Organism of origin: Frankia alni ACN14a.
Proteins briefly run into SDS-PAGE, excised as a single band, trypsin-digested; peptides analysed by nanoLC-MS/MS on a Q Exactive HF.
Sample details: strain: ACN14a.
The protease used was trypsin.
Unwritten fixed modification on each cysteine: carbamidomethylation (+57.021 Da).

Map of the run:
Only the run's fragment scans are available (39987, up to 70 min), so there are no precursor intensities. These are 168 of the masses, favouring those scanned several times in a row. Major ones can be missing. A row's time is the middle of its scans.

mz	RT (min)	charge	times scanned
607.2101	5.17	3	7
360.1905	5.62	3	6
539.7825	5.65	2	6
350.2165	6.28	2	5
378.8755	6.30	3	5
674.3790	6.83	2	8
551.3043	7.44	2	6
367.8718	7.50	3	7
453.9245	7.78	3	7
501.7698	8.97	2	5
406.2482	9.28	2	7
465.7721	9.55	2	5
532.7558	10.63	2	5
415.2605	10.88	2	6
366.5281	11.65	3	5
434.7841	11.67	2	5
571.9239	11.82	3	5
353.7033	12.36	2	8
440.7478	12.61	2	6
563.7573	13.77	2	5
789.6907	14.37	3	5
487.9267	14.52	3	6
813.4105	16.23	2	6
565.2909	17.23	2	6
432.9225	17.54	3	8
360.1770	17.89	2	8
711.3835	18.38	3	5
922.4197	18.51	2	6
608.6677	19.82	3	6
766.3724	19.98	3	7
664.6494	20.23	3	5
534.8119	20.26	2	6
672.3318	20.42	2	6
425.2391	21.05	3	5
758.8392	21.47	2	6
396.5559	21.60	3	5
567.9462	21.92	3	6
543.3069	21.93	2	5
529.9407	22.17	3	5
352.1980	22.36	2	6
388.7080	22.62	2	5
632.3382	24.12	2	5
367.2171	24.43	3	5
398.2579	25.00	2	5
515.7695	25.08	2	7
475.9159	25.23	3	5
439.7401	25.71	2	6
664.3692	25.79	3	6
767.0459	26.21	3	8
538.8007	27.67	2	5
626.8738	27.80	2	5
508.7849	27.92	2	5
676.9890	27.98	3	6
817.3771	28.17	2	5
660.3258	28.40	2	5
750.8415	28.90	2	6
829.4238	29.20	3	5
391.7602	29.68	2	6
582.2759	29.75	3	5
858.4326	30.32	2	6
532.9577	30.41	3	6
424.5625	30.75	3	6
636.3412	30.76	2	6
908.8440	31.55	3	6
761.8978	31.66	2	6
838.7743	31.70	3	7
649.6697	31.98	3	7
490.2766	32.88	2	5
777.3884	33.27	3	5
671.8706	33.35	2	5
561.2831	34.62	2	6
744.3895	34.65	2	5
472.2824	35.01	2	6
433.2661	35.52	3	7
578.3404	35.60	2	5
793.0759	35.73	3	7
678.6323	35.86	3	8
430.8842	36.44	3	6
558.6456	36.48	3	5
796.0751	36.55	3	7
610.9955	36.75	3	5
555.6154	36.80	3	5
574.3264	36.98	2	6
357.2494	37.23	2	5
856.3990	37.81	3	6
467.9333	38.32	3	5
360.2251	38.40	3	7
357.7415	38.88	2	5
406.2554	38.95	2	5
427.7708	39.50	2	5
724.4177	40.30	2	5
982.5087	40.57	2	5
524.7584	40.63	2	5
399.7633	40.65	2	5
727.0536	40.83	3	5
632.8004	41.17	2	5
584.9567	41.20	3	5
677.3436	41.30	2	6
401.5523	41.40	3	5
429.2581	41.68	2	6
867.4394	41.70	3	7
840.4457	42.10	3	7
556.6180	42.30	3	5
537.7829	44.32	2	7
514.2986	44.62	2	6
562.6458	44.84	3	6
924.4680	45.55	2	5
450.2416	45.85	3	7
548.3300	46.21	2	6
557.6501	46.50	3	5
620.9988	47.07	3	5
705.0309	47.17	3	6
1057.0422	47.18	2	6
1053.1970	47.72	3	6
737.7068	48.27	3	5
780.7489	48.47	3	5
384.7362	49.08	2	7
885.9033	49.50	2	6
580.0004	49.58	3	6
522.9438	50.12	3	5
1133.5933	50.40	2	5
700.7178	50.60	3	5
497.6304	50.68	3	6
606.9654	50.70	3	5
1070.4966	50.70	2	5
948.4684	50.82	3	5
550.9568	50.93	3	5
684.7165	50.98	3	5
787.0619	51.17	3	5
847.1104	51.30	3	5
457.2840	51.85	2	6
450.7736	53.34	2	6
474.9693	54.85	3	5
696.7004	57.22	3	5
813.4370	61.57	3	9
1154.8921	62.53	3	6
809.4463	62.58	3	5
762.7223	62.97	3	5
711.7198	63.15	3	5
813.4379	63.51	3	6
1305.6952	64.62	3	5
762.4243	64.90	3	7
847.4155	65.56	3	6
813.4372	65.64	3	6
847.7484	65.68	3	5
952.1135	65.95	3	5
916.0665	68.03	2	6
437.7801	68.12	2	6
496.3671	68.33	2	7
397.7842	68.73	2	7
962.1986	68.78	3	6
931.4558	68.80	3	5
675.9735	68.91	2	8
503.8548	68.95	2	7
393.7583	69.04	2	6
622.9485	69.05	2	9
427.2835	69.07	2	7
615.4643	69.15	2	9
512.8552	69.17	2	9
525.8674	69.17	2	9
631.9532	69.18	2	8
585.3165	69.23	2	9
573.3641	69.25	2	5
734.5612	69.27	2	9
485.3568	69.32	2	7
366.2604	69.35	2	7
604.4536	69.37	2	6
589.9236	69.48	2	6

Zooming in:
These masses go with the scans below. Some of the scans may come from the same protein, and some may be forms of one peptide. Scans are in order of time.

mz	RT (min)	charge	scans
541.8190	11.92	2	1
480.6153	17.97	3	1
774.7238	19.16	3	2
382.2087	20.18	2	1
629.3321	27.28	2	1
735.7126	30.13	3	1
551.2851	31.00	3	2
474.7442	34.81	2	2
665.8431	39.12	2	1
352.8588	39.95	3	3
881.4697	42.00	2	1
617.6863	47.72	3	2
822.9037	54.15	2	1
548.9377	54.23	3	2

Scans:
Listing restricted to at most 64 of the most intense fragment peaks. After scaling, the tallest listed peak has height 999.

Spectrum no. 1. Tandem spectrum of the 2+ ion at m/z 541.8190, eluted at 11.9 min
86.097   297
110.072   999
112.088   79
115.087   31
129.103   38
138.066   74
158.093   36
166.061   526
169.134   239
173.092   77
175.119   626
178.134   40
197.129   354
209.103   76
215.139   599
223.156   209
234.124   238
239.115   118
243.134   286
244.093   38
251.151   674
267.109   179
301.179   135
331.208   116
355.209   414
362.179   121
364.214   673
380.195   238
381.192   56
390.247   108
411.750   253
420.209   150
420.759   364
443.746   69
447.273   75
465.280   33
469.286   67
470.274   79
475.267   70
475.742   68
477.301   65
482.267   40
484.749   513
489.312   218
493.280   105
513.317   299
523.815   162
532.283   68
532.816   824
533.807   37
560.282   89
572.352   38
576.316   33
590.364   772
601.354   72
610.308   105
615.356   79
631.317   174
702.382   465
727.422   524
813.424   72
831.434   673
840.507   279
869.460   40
Ion assignments:
| m/z | ion |
|---|---|
| 110.072 | imm H |
| 532.816 | parent-H2O++ |
| 590.364 | y5 |
| 251.151 | internal-LH |
| 364.214 | y6++ |
| 175.119 | y1 |
| 215.139 | a2 |
| 727.422 | y6 |
| 355.209 | y6-H2O++ |
| 420.759 | y7++ |
| 86.097 | imm L/I |
| 243.134 | b2 |
| 840.507 | y7 |
| 411.750 | y7-H2O++ |
| 489.312 | y4 |
| 223.156 | internal-LH-CO |
| 239.115 | internal-HT |
| 390.247 | y3 |
| 493.280 | b4 |
| 112.088 | imm R-NH3 |
| 475.267 | b4-H2O |
| 477.301 | y8++ |
| 572.352 | y5-H2O |
| 158.093 | y1-NH3 |
| 576.316 | b5-H2O |
| 465.280 | a4 |
First choice: EILHTVSKR, probability 99%

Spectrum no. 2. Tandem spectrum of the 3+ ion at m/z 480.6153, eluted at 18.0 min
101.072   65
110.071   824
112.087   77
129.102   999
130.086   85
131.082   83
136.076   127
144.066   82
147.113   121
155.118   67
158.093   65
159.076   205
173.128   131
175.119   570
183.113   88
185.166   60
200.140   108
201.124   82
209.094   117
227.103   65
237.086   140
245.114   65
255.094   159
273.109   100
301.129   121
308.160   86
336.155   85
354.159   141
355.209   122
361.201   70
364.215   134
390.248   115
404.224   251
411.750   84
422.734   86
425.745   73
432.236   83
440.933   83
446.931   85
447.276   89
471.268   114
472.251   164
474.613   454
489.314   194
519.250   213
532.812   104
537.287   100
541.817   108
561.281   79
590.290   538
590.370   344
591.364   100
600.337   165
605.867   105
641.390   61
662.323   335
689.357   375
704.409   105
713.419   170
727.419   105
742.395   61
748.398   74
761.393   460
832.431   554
Against scan 1, the neutral mass is about 357.20 Da heavier. Shared peaks include that scan's y1, y3, y4, y5, y6 and y6++. Shifted by that mass: scan 1's b2 to 600.337 (b6 here).
Ion assignments:
| m/z | ion |
|---|---|
| 110.071 | imm H |
| 175.119 | y1 |
| 474.613 | parent-H2O+++ |
| 590.370 | y5 |
| 159.076 | b2 |
| 489.314 | y4 |
| 713.419 | b7 |
| 600.337 | b6 |
| 364.215 | y6++ |
| 355.209 | y6-H2O++ |
| 390.248 | y3 |
| 541.817 | y9++ |
| 605.867 | y10++ |
| 727.419 | y6 |
| 532.812 | y9-H2O++ |
| 446.931 | y12+++ |
| 411.750 | y7-H2O++ |
| 131.082 | a2 |
| 112.087 | imm R-NH3 |
| 425.745 | b8++ |
| 158.093 | y1-NH3 |
| 641.390 | y11++ |
First choice: TGAKEILHTVSKR, probability 99%
Another precursor seems to contribute: KAVTEAWR (2+, m/z 480.77): b2 200.140, y2 361.201, y3 432.236, y4 561.281, y5 662.323, y6 761.393, y7 832.431

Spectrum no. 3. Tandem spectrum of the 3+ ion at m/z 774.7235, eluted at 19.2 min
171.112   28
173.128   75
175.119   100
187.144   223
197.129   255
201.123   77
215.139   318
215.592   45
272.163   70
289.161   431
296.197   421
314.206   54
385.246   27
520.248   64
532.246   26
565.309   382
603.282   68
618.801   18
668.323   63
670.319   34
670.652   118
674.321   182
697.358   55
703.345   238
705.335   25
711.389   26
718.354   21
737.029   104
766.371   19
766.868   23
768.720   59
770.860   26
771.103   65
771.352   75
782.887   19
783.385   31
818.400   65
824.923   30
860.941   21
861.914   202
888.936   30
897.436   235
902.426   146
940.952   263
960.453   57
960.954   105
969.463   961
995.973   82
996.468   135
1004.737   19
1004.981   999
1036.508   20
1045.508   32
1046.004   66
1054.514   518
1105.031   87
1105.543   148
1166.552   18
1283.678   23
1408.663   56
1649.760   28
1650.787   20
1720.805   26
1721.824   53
Ion assignments:
| m/z | ion |
|---|---|
| 1004.981 | y21++ |
| 969.463 | y20++ |
| 1054.514 | y22++ |
| 289.161 | y3 |
| 296.197 | b3-H2O |
| 215.139 | b2 |
| 940.952 | y19++ |
| 197.129 | b2-H2O |
| 703.345 | y22+++ |
| 897.436 | y18++ |
| 187.144 | a2 |
| 861.914 | y17++ |
| 674.321 | y7 |
| 902.426 | y9 |
| 996.468 | y21-NH3++ |
| 960.954 | y20-NH3++ |
| 737.029 | y23+++ |
| 175.119 | y1 |
| 1105.031 | y23++ |
| 995.973 | y21-H2O++ |
| 201.123 | internal-TV |
| 173.128 | internal-TV-CO |
| 272.163 | internal-TVA |
| 603.282 | y6 |
| 1046.004 | b22++ |
| 818.400 | y16++ |
| 520.248 | y10++ |
| 768.720 | parent-H2O+++ |
| 960.453 | y20-H2O++ |
| 1408.663 | y14 |
| 314.206 | b3 |
| 670.319 | y21+++ |
| 1045.508 | y22-H2O++ |
| 783.385 | y15++ M+1 |
| 824.923 | b17++ |
| 171.112 | internal-VA |
| 385.246 | b4 |
| 532.246 | y5 |
| 1283.678 | b14 |
| 766.868 | b16-NH3++ |
| 782.887 | y15++ |
First choice: LTVAGSASARPNGTHEVAAQDGGR, probability 99%

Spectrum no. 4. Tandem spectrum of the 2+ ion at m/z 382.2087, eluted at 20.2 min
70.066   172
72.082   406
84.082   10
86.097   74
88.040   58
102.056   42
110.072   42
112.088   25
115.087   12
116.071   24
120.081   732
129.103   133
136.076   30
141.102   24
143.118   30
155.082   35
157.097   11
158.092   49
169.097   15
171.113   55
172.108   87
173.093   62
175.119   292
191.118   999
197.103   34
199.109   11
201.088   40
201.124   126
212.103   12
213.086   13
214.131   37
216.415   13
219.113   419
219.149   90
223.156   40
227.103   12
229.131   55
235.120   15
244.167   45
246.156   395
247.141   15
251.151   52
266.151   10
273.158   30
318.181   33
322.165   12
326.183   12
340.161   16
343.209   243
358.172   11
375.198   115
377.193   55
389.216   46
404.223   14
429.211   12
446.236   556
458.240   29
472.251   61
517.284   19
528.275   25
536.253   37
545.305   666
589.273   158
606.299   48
Ion assignments:
| m/z | ion |
|---|---|
| 191.118 | a2 |
| 120.081 | imm F |
| 545.305 | y5 |
| 446.236 | y4 |
| 219.113 | b2 |
| 72.082 | imm V |
| 246.156 | y2 |
| 175.119 | y1 |
| 375.198 | y3 |
| 173.093 | internal-AE-CO |
| 229.131 | y2-NH3 |
| 171.113 | internal-VA |
| 158.092 | y1-NH3 |
| 389.216 | b4 |
| 102.056 | imm E |
| 201.088 | internal-AE |
| 318.181 | b3 |
| 273.158 | y5++ |
| 143.118 | internal-VA-CO |
| 112.088 | imm R-NH3 |
| 528.275 | y5-NH3 |
| 429.211 | y4-NH3 |
| 358.172 | y3-NH3 |
First choice: AFVAEAR, probability 99%

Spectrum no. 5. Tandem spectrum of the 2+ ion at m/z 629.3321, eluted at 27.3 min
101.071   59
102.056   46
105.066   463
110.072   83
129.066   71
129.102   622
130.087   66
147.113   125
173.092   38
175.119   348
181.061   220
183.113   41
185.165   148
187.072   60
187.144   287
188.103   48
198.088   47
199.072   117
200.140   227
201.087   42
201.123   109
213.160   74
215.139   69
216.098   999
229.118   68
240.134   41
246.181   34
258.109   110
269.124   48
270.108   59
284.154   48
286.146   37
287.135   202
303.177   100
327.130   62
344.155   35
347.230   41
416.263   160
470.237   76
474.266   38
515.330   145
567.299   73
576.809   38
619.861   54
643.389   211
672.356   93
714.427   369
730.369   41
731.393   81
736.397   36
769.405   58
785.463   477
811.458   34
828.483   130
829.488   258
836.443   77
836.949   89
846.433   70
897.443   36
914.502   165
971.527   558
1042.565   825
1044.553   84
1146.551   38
Ion assignments:
| m/z | ion |
|---|---|
| 216.098 | b2 |
| 1042.565 | y10 |
| 971.527 | y9 |
| 785.463 | y7 |
| 714.427 | y6 |
| 175.119 | y1 |
| 643.389 | y5 |
| 287.135 | b3 |
| 914.502 | y8 |
| 416.263 | y3 |
| 185.165 | internal-VL-CO |
| 515.330 | y4 |
| 199.072 | b2-NH3 |
| 258.109 | internal-AGE |
| 303.177 | y2 |
| 213.160 | internal-VL |
| 129.066 | internal-AG |
| 327.130 | b4-NH3 |
| 187.072 | internal-GE |
| 270.108 | b3-NH3 |
| 101.071 | imm Q |
| 188.103 | a2 |
| 269.124 | b3-H2O |
| 198.088 | b2-H2O |
| 102.056 | imm E |
| 201.087 | internal-EA |
| 173.092 | internal-EA-CO |
| 576.809 | y11-H2O++ |
| 344.155 | b4 |
First choice: SQAGEAAQVLQR, probability 99%

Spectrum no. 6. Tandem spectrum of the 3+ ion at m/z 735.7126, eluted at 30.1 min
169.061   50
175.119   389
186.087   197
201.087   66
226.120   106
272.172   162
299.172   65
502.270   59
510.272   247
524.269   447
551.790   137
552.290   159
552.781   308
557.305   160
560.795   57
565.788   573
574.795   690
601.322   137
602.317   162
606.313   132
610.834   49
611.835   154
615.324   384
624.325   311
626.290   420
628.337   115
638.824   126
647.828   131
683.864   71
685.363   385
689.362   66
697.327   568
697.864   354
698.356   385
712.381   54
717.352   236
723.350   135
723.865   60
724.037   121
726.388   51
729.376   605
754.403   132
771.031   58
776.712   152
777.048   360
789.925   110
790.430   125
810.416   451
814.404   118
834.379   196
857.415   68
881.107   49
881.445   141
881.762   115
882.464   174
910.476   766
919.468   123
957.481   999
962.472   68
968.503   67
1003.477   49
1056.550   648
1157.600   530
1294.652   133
Ion assignments:
| m/z | ion |
|---|---|
| 957.481 | y9 |
| 910.476 | b9 |
| 574.795 | b11++ |
| 1056.550 | y10 |
| 729.376 | parent-H2O+++ |
| 565.788 | b11-H2O++ |
| 697.327 | y7 |
| 1157.600 | y11 |
| 810.416 | y8 |
| 524.269 | b10++ |
| 626.290 | y6 |
| 175.119 | y1 |
| 685.363 | b7 |
| 615.324 | b12-H2O++ |
| 697.864 | b13++ |
| 624.325 | b12++ |
| 557.305 | b5 |
| 1294.652 | y12 |
| 754.403 | b14++ |
| 647.828 | y12++ |
| 638.824 | y12-H2O++ |
| 790.430 | b15++ M+1 |
| 628.337 | b6 |
| 789.925 | b15++ |
| 226.120 | internal-PQ |
| 201.087 | internal-EA |
First choice: RAVTEAGPQHTVFLAGSGSYR as its M+1 isotope, probability 99%

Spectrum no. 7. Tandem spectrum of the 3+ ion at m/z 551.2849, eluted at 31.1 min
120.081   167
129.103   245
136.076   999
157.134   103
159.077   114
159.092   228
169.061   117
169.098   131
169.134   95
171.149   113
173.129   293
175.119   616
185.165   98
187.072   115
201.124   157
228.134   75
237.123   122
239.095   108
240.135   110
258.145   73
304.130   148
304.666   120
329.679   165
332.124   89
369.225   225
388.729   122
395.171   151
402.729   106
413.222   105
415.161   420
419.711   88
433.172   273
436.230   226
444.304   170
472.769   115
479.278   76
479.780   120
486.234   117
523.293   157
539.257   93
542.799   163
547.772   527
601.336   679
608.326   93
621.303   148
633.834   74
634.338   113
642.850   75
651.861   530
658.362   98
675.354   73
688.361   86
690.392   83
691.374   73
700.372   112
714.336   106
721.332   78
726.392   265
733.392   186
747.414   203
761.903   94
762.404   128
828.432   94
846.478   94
Ion assignments:
| m/z | ion |
|---|---|
| 136.076 | imm Y |
| 601.336 | y11++ |
| 175.119 | y1 |
| 651.861 | y12++ |
| 173.129 | internal-TV-CO |
| 433.172 | b4-H2O |
| 733.392 | y13++ |
| 444.304 | y3 |
| 542.799 | y10-H2O++ |
| 201.124 | internal-TV |
| 523.293 | y9++ |
| 762.404 | y14++ M+1 |
| 169.061 | b2-H2O |
| 187.072 | b2 |
| 472.769 | y8++ |
| 159.077 | a2 |
| 700.372 | y6-NH3 |
| 240.135 | internal-TVG-H2O |
| 761.903 | y14++ |
| 828.432 | y7-NH3 |
| 332.124 | b3-H2O |
| 228.134 | internal-VQ |
| 642.850 | y12-H2O++ |
| 258.145 | internal-TVG |
First choice: EGYTVGTVQASDLRR, probability 99%

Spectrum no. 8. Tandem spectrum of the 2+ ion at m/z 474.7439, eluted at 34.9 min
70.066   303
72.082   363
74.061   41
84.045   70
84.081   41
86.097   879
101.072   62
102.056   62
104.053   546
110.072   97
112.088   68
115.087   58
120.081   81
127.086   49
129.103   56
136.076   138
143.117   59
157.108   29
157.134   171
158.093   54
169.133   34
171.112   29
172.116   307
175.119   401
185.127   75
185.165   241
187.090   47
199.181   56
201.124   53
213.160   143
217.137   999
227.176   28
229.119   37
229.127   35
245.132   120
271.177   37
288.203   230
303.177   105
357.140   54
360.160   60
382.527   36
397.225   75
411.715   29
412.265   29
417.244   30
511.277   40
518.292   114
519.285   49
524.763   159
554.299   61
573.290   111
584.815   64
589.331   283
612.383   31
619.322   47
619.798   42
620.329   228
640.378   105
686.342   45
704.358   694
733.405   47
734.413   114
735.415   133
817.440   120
Ion assignments:
| m/z | ion |
|---|---|
| 217.137 | a2 |
| 86.097 | imm L/I |
| 704.358 | y6 |
| 104.053 | imm M |
| 175.119 | y1 |
| 589.331 | y5 |
| 288.203 | y2 |
| 817.440 | y7 |
| 245.132 | b2 |
| 518.292 | y4 |
| 84.045 | imm E-H2O |
| 112.088 | imm R-NH3 |
| 102.056 | imm E |
| 360.160 | b3 |
| 158.093 | y1-NH3 |
| 201.124 | internal-LD-CO |
| 686.342 | y6-H2O |
| 74.061 | imm T |
| 271.177 | y2-NH3 |
| 229.119 | internal-LD |
| 417.244 | y3 |
| 157.108 | y1-H2O |
First choice: MLDATELR, probability 99%

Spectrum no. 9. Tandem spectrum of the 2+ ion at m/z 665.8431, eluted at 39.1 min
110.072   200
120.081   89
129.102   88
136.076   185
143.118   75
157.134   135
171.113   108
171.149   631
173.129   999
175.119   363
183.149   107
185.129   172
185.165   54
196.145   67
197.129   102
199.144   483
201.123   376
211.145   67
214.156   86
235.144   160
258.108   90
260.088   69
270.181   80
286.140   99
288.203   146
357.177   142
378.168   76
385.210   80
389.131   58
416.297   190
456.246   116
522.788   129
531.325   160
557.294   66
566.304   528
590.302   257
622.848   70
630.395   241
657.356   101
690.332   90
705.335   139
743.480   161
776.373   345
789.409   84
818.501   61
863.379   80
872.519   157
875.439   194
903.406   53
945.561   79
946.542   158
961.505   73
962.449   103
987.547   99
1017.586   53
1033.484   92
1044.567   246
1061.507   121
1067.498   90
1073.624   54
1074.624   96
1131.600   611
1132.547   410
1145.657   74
Ion assignments:
| m/z | ion |
|---|---|
| 171.149 | a2 |
| 199.144 | b2 |
| 1132.547 | y10 |
| 175.119 | y1 |
| 962.449 | y8 |
| 1033.484 | y9 |
| 863.379 | y7 |
First choice: VVVAVDDSELER, probability 90%

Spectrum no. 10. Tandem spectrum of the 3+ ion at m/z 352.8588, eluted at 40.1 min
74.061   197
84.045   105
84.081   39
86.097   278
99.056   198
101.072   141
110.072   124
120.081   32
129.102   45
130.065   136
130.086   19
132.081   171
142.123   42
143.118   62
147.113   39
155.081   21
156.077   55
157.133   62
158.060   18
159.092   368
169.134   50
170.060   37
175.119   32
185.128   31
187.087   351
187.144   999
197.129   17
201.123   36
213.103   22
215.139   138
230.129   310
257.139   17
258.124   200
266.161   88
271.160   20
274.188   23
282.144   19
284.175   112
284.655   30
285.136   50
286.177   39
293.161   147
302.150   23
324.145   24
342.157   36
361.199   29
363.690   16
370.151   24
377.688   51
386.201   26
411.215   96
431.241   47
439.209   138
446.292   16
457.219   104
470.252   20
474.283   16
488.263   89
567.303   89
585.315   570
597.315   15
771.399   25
Ion assignments:
| m/z | ion |
|---|---|
| 187.144 | a2 |
| 585.315 | y5 |
| 159.092 | imm W |
| 230.129 | internal-AW-CO |
| 86.097 | imm L/I |
| 258.124 | internal-AW |
| 74.061 | y1++ |
| 293.161 | y5++ |
| 215.139 | b2 |
| 439.209 | internal-PGFH |
| 110.072 | imm H |
| 284.175 | y2 |
| 488.263 | y4 |
| 266.161 | y2-H2O |
| 157.133 | internal-LA-CO |
| 377.688 | y6-NH3++ |
| 285.136 | internal-FH |
| 431.241 | y3 |
| 129.102 | y1-H2O |
| 286.177 | b3 |
| 147.113 | y1 |
| 84.081 | imm K-NH3 |
| 342.157 | internal-GFH |
| 120.081 | imm F |
| 185.128 | internal-LA |
| 386.201 | y6++ |
| 771.399 | y6 |
| 302.150 | internal-PGF |
| 155.081 | internal-PG |
| 470.252 | y4-H2O |
| 130.086 | y1-NH3 |
| 197.129 | b2-H2O |
| 257.139 | internal-FH-CO |
First choice: TLAWPGFHK, probability 99%

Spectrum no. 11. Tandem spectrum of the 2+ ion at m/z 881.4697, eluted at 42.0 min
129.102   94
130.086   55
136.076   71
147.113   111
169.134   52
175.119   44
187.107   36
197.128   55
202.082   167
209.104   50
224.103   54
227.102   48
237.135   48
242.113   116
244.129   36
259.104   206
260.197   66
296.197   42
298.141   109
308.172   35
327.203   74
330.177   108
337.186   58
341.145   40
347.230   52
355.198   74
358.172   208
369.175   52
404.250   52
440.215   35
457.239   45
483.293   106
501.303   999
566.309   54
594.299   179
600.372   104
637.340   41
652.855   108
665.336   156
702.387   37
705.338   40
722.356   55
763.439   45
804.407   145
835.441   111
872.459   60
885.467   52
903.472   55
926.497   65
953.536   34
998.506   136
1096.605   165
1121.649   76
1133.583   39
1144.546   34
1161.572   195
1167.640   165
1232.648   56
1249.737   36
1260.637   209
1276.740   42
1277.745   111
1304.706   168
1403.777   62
Ion assignments:
| m/z | ion |
|---|---|
| 501.303 | y5 |
| 1260.637 | b12 |
| 358.172 | b4 |
| 259.104 | b3 |
| 1161.572 | b11 |
| 594.299 | b6 |
| 1304.706 | y12 |
| 202.082 | b2 |
| 1167.640 | y11 |
| 1096.605 | y10 |
| 665.336 | b7 |
| 998.506 | b10 |
| 242.113 | internal-PGS |
| 147.113 | y1 |
| 835.441 | b9 |
| 330.177 | a4 |
| 652.855 | y12++ |
| 483.293 | y5-H2O |
| 600.372 | y6 |
| 129.102 | y1-H2O |
| 355.198 | internal-PGSL |
| 136.076 | imm Y |
| 260.197 | y2 |
| 926.497 | y8 |
| 1403.777 | y13 |
| 872.459 | parent-NH3++ |
| 1232.648 | a12 |
| 197.128 | internal-VP |
| 130.086 | y1-NH3 |
| 722.356 | b8 |
| 224.103 | internal-PGS-H2O |
| 169.134 | internal-VP-CO |
| 404.250 | y4 |
| 347.230 | y3 |
| 209.104 | internal-HA |
| 237.135 | internal-VH |
| 763.439 | y7 |
| 457.239 | b5 |
| 637.340 | a7 |
| 705.338 | b8-NH3 |
| 341.145 | b4-NH3 |
| 702.387 | y13++ |
| 244.129 | internal-SGV |
| 440.215 | b5-NH3 |
| 308.172 | internal-VHA |
| 1144.546 | b11-NH3 |
First choice: NSGVVHAGLYYVPGSLK as its M+1 isotope, probability 99%

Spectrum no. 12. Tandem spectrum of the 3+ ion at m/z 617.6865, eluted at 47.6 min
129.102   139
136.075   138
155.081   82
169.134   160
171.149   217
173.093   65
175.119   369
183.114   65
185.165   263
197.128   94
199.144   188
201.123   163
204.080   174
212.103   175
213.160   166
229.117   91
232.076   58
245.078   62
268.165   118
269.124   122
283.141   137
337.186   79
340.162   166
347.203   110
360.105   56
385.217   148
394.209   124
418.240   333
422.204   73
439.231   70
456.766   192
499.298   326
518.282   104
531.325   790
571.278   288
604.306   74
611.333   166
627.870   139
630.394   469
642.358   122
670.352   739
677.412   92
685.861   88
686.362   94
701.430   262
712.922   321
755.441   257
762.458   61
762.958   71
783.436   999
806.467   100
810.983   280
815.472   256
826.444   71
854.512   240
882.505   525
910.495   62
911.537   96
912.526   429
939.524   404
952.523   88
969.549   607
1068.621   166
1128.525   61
Ion assignments:
| m/z | ion |
|---|---|
| 783.436 | b7 |
| 531.325 | y5 |
| 670.352 | b6 |
| 969.549 | y10 |
| 882.505 | b8 |
| 630.394 | y6 |
| 912.526 | y9 |
| 939.524 | b9 |
| 175.119 | y1 |
| 418.240 | y4 |
| 571.278 | b5 |
| 185.165 | internal-VL-CO |
| 701.430 | y7 |
| 755.441 | a7 |
| 815.472 | y8 |
| 854.512 | a8 |
| 456.766 | y9++ |
| 212.103 | internal-PN |
| 340.162 | internal-GPNA |
| 213.160 | internal-VL |
| 611.333 | b12++ |
| 1068.621 | y11 |
| 201.123 | internal-ID-CO |
| 385.217 | b3 |
| 283.141 | internal-PNA |
| 269.124 | internal-GPN |
| 642.358 | a6 |
| 347.203 | y3 |
| 911.537 | a9 |
| 229.117 | internal-ID |
| 952.523 | y10-NH3 |
| 155.081 | internal-GP |
| 173.093 | internal-AT |
First choice: RIDGEVLVGPNAVLATAR, probability 99%

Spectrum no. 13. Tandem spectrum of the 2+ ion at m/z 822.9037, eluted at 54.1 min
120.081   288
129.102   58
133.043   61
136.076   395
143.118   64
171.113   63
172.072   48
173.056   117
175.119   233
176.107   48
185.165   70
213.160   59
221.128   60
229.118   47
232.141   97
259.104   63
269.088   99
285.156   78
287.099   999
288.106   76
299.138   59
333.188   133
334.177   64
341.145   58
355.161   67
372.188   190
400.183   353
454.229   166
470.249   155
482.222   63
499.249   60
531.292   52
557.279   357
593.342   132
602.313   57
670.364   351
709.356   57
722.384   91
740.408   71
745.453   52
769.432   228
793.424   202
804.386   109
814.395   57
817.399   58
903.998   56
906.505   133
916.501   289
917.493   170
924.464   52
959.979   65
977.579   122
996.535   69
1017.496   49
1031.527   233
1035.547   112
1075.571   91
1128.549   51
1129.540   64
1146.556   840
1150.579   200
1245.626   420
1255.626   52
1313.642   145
Ion assignments:
| m/z | ion |
|---|---|
| 287.099 | b3 |
| 1146.556 | y10 |
| 1245.626 | y11 |
| 557.279 | y5 |
| 400.183 | b4 |
| 670.364 | y6 |
| 916.501 | y8 |
| 120.081 | imm F |
| 1031.527 | y9 |
| 175.119 | y1 |
| 769.432 | y7 |
| 372.188 | a4 |
| 470.249 | y4 |
| 333.188 | y3 |
| 173.056 | b2 |
| 269.088 | b3-H2O |
| 232.141 | y2 |
| 285.156 | internal-GNL |
| 185.165 | internal-LV-CO |
| 259.104 | a3 |
| 482.222 | b5-NH3 |
| 499.249 | b5 |
| 213.160 | internal-LV |
| 814.395 | parent-NH3++ |
| 1128.549 | y10-H2O |
| 172.072 | internal-GN |
First choice: DGNLVDDFVLSHTGR, probability 99%

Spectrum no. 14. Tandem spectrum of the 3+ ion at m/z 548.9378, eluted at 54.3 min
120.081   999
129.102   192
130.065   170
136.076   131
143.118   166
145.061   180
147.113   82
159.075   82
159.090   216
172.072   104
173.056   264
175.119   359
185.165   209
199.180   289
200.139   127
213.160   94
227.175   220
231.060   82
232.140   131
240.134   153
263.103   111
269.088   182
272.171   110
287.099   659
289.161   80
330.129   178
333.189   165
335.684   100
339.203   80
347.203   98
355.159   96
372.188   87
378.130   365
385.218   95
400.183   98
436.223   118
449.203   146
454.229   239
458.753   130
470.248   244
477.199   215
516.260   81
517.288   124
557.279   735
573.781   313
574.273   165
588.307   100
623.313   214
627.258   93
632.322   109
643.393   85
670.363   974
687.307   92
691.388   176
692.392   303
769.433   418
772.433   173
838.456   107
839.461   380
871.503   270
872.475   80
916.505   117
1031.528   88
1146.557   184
Same neutral mass as scan 13, in a different charge state and at about the same time. Recurring here: scan 13's y3, y4, y5, y6, y7, y8, y9 and y10.
Ion assignments:
| m/z | ion |
|---|---|
| 120.081 | imm F |
| 670.363 | y6 |
| 557.279 | y5 |
| 287.099 | b3 |
| 769.433 | y7 |
| 378.130 | internal-DDF |
| 175.119 | y1 |
| 573.781 | y10++ |
| 173.056 | b2 |
| 470.248 | y4 |
| 477.199 | internal-VDDF |
| 623.313 | y11++ |
| 185.165 | internal-LV-CO |
| 1146.557 | y10 |
| 269.088 | b3-H2O |
| 145.061 | a2 |
| 330.129 | internal-VDD |
| 333.189 | y3 |
| 232.140 | y2 |
| 458.753 | y8++ |
| 916.505 | y8 |
| 263.103 | internal-DF |
| 172.072 | internal-GN |
| 335.684 | y6++ |
| 400.183 | b4 |
| 385.218 | y7++ |
| 213.160 | internal-LV |
| 1031.528 | y9 |
| 372.188 | a4 |
| 159.075 | internal-TG |
| 231.060 | internal-DD |
First choice: DGNLVDDFVLSHTGR, probability 99%

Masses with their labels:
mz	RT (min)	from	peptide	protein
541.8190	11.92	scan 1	EILHTVSKR	Enzyme putative FAD/NAD(P)-binding domain (Q0RH63)
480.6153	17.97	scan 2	TGAKEILHTVSKR	Enzyme putative FAD/NAD(P)-binding domain (Q0RH63)
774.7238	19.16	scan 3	LTVAGSASARPNGTHEVAAQDGGR	Enzyme putative FAD/NAD(P)-binding domain (Q0RH63)
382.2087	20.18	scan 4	AFVAEAR	Enzyme putative FAD/NAD(P)-binding domain (Q0RH63)
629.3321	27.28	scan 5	SQAGEAAQVLQR	Glycosyltransferase RgtA/B/C/D-like domain-containing protein (Q0RLW1)
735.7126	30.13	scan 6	RAVTEAGPQHTVFLAGSGSYR as its M+1 isotope	Glycosyltransferase RgtA/B/C/D-like domain-containing protein (Q0RLW1)
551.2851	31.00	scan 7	EGYTVGTVQASDLRR	Enzyme putative FAD/NAD(P)-binding domain (Q0RH63)
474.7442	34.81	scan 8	MLDATELR	Enzyme putative FAD/NAD(P)-binding domain (Q0RH63)
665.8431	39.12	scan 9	VVVAVDDSELER	Enzyme putative FAD/NAD(P)-binding domain (Q0RH63)
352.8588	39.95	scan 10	TLAWPGFHK	Enzyme putative FAD/NAD(P)-binding domain (Q0RH63)
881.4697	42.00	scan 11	NSGVVHAGLYYVPGSLK as its M+1 isotope	Enzyme putative FAD/NAD(P)-binding domain (Q0RH63)
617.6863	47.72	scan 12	RIDGEVLVGPNAVLATAR	Enzyme putative FAD/NAD(P)-binding domain (Q0RH63)
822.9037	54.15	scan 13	DGNLVDDFVLSHTGR	Enzyme putative FAD/NAD(P)-binding domain (Q0RH63)
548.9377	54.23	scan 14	DGNLVDDFVLSHTGR	Enzyme putative FAD/NAD(P)-binding domain (Q0RH63)

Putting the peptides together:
- Scans 1, 2, 3, 4, 7, 8, 9, 10, 11, 12, 13 and 14: 11 peptides of Enzyme putative FAD/NAD(P)-binding domain (FRAAL4528, Q0RH63). These scans cover residues 16-32, 60-71, 89-96, 156-179, 256-297, 305-324 and 350-364 of its 396 residues.
- Scans 5 and 6: 2 peptides of Glycosyltransferase RgtA/B/C/D-like domain-containing protein (FRAAL2848, Q0RLW1). These scans cover residues 530-541 and 602-622 of its 666 residues.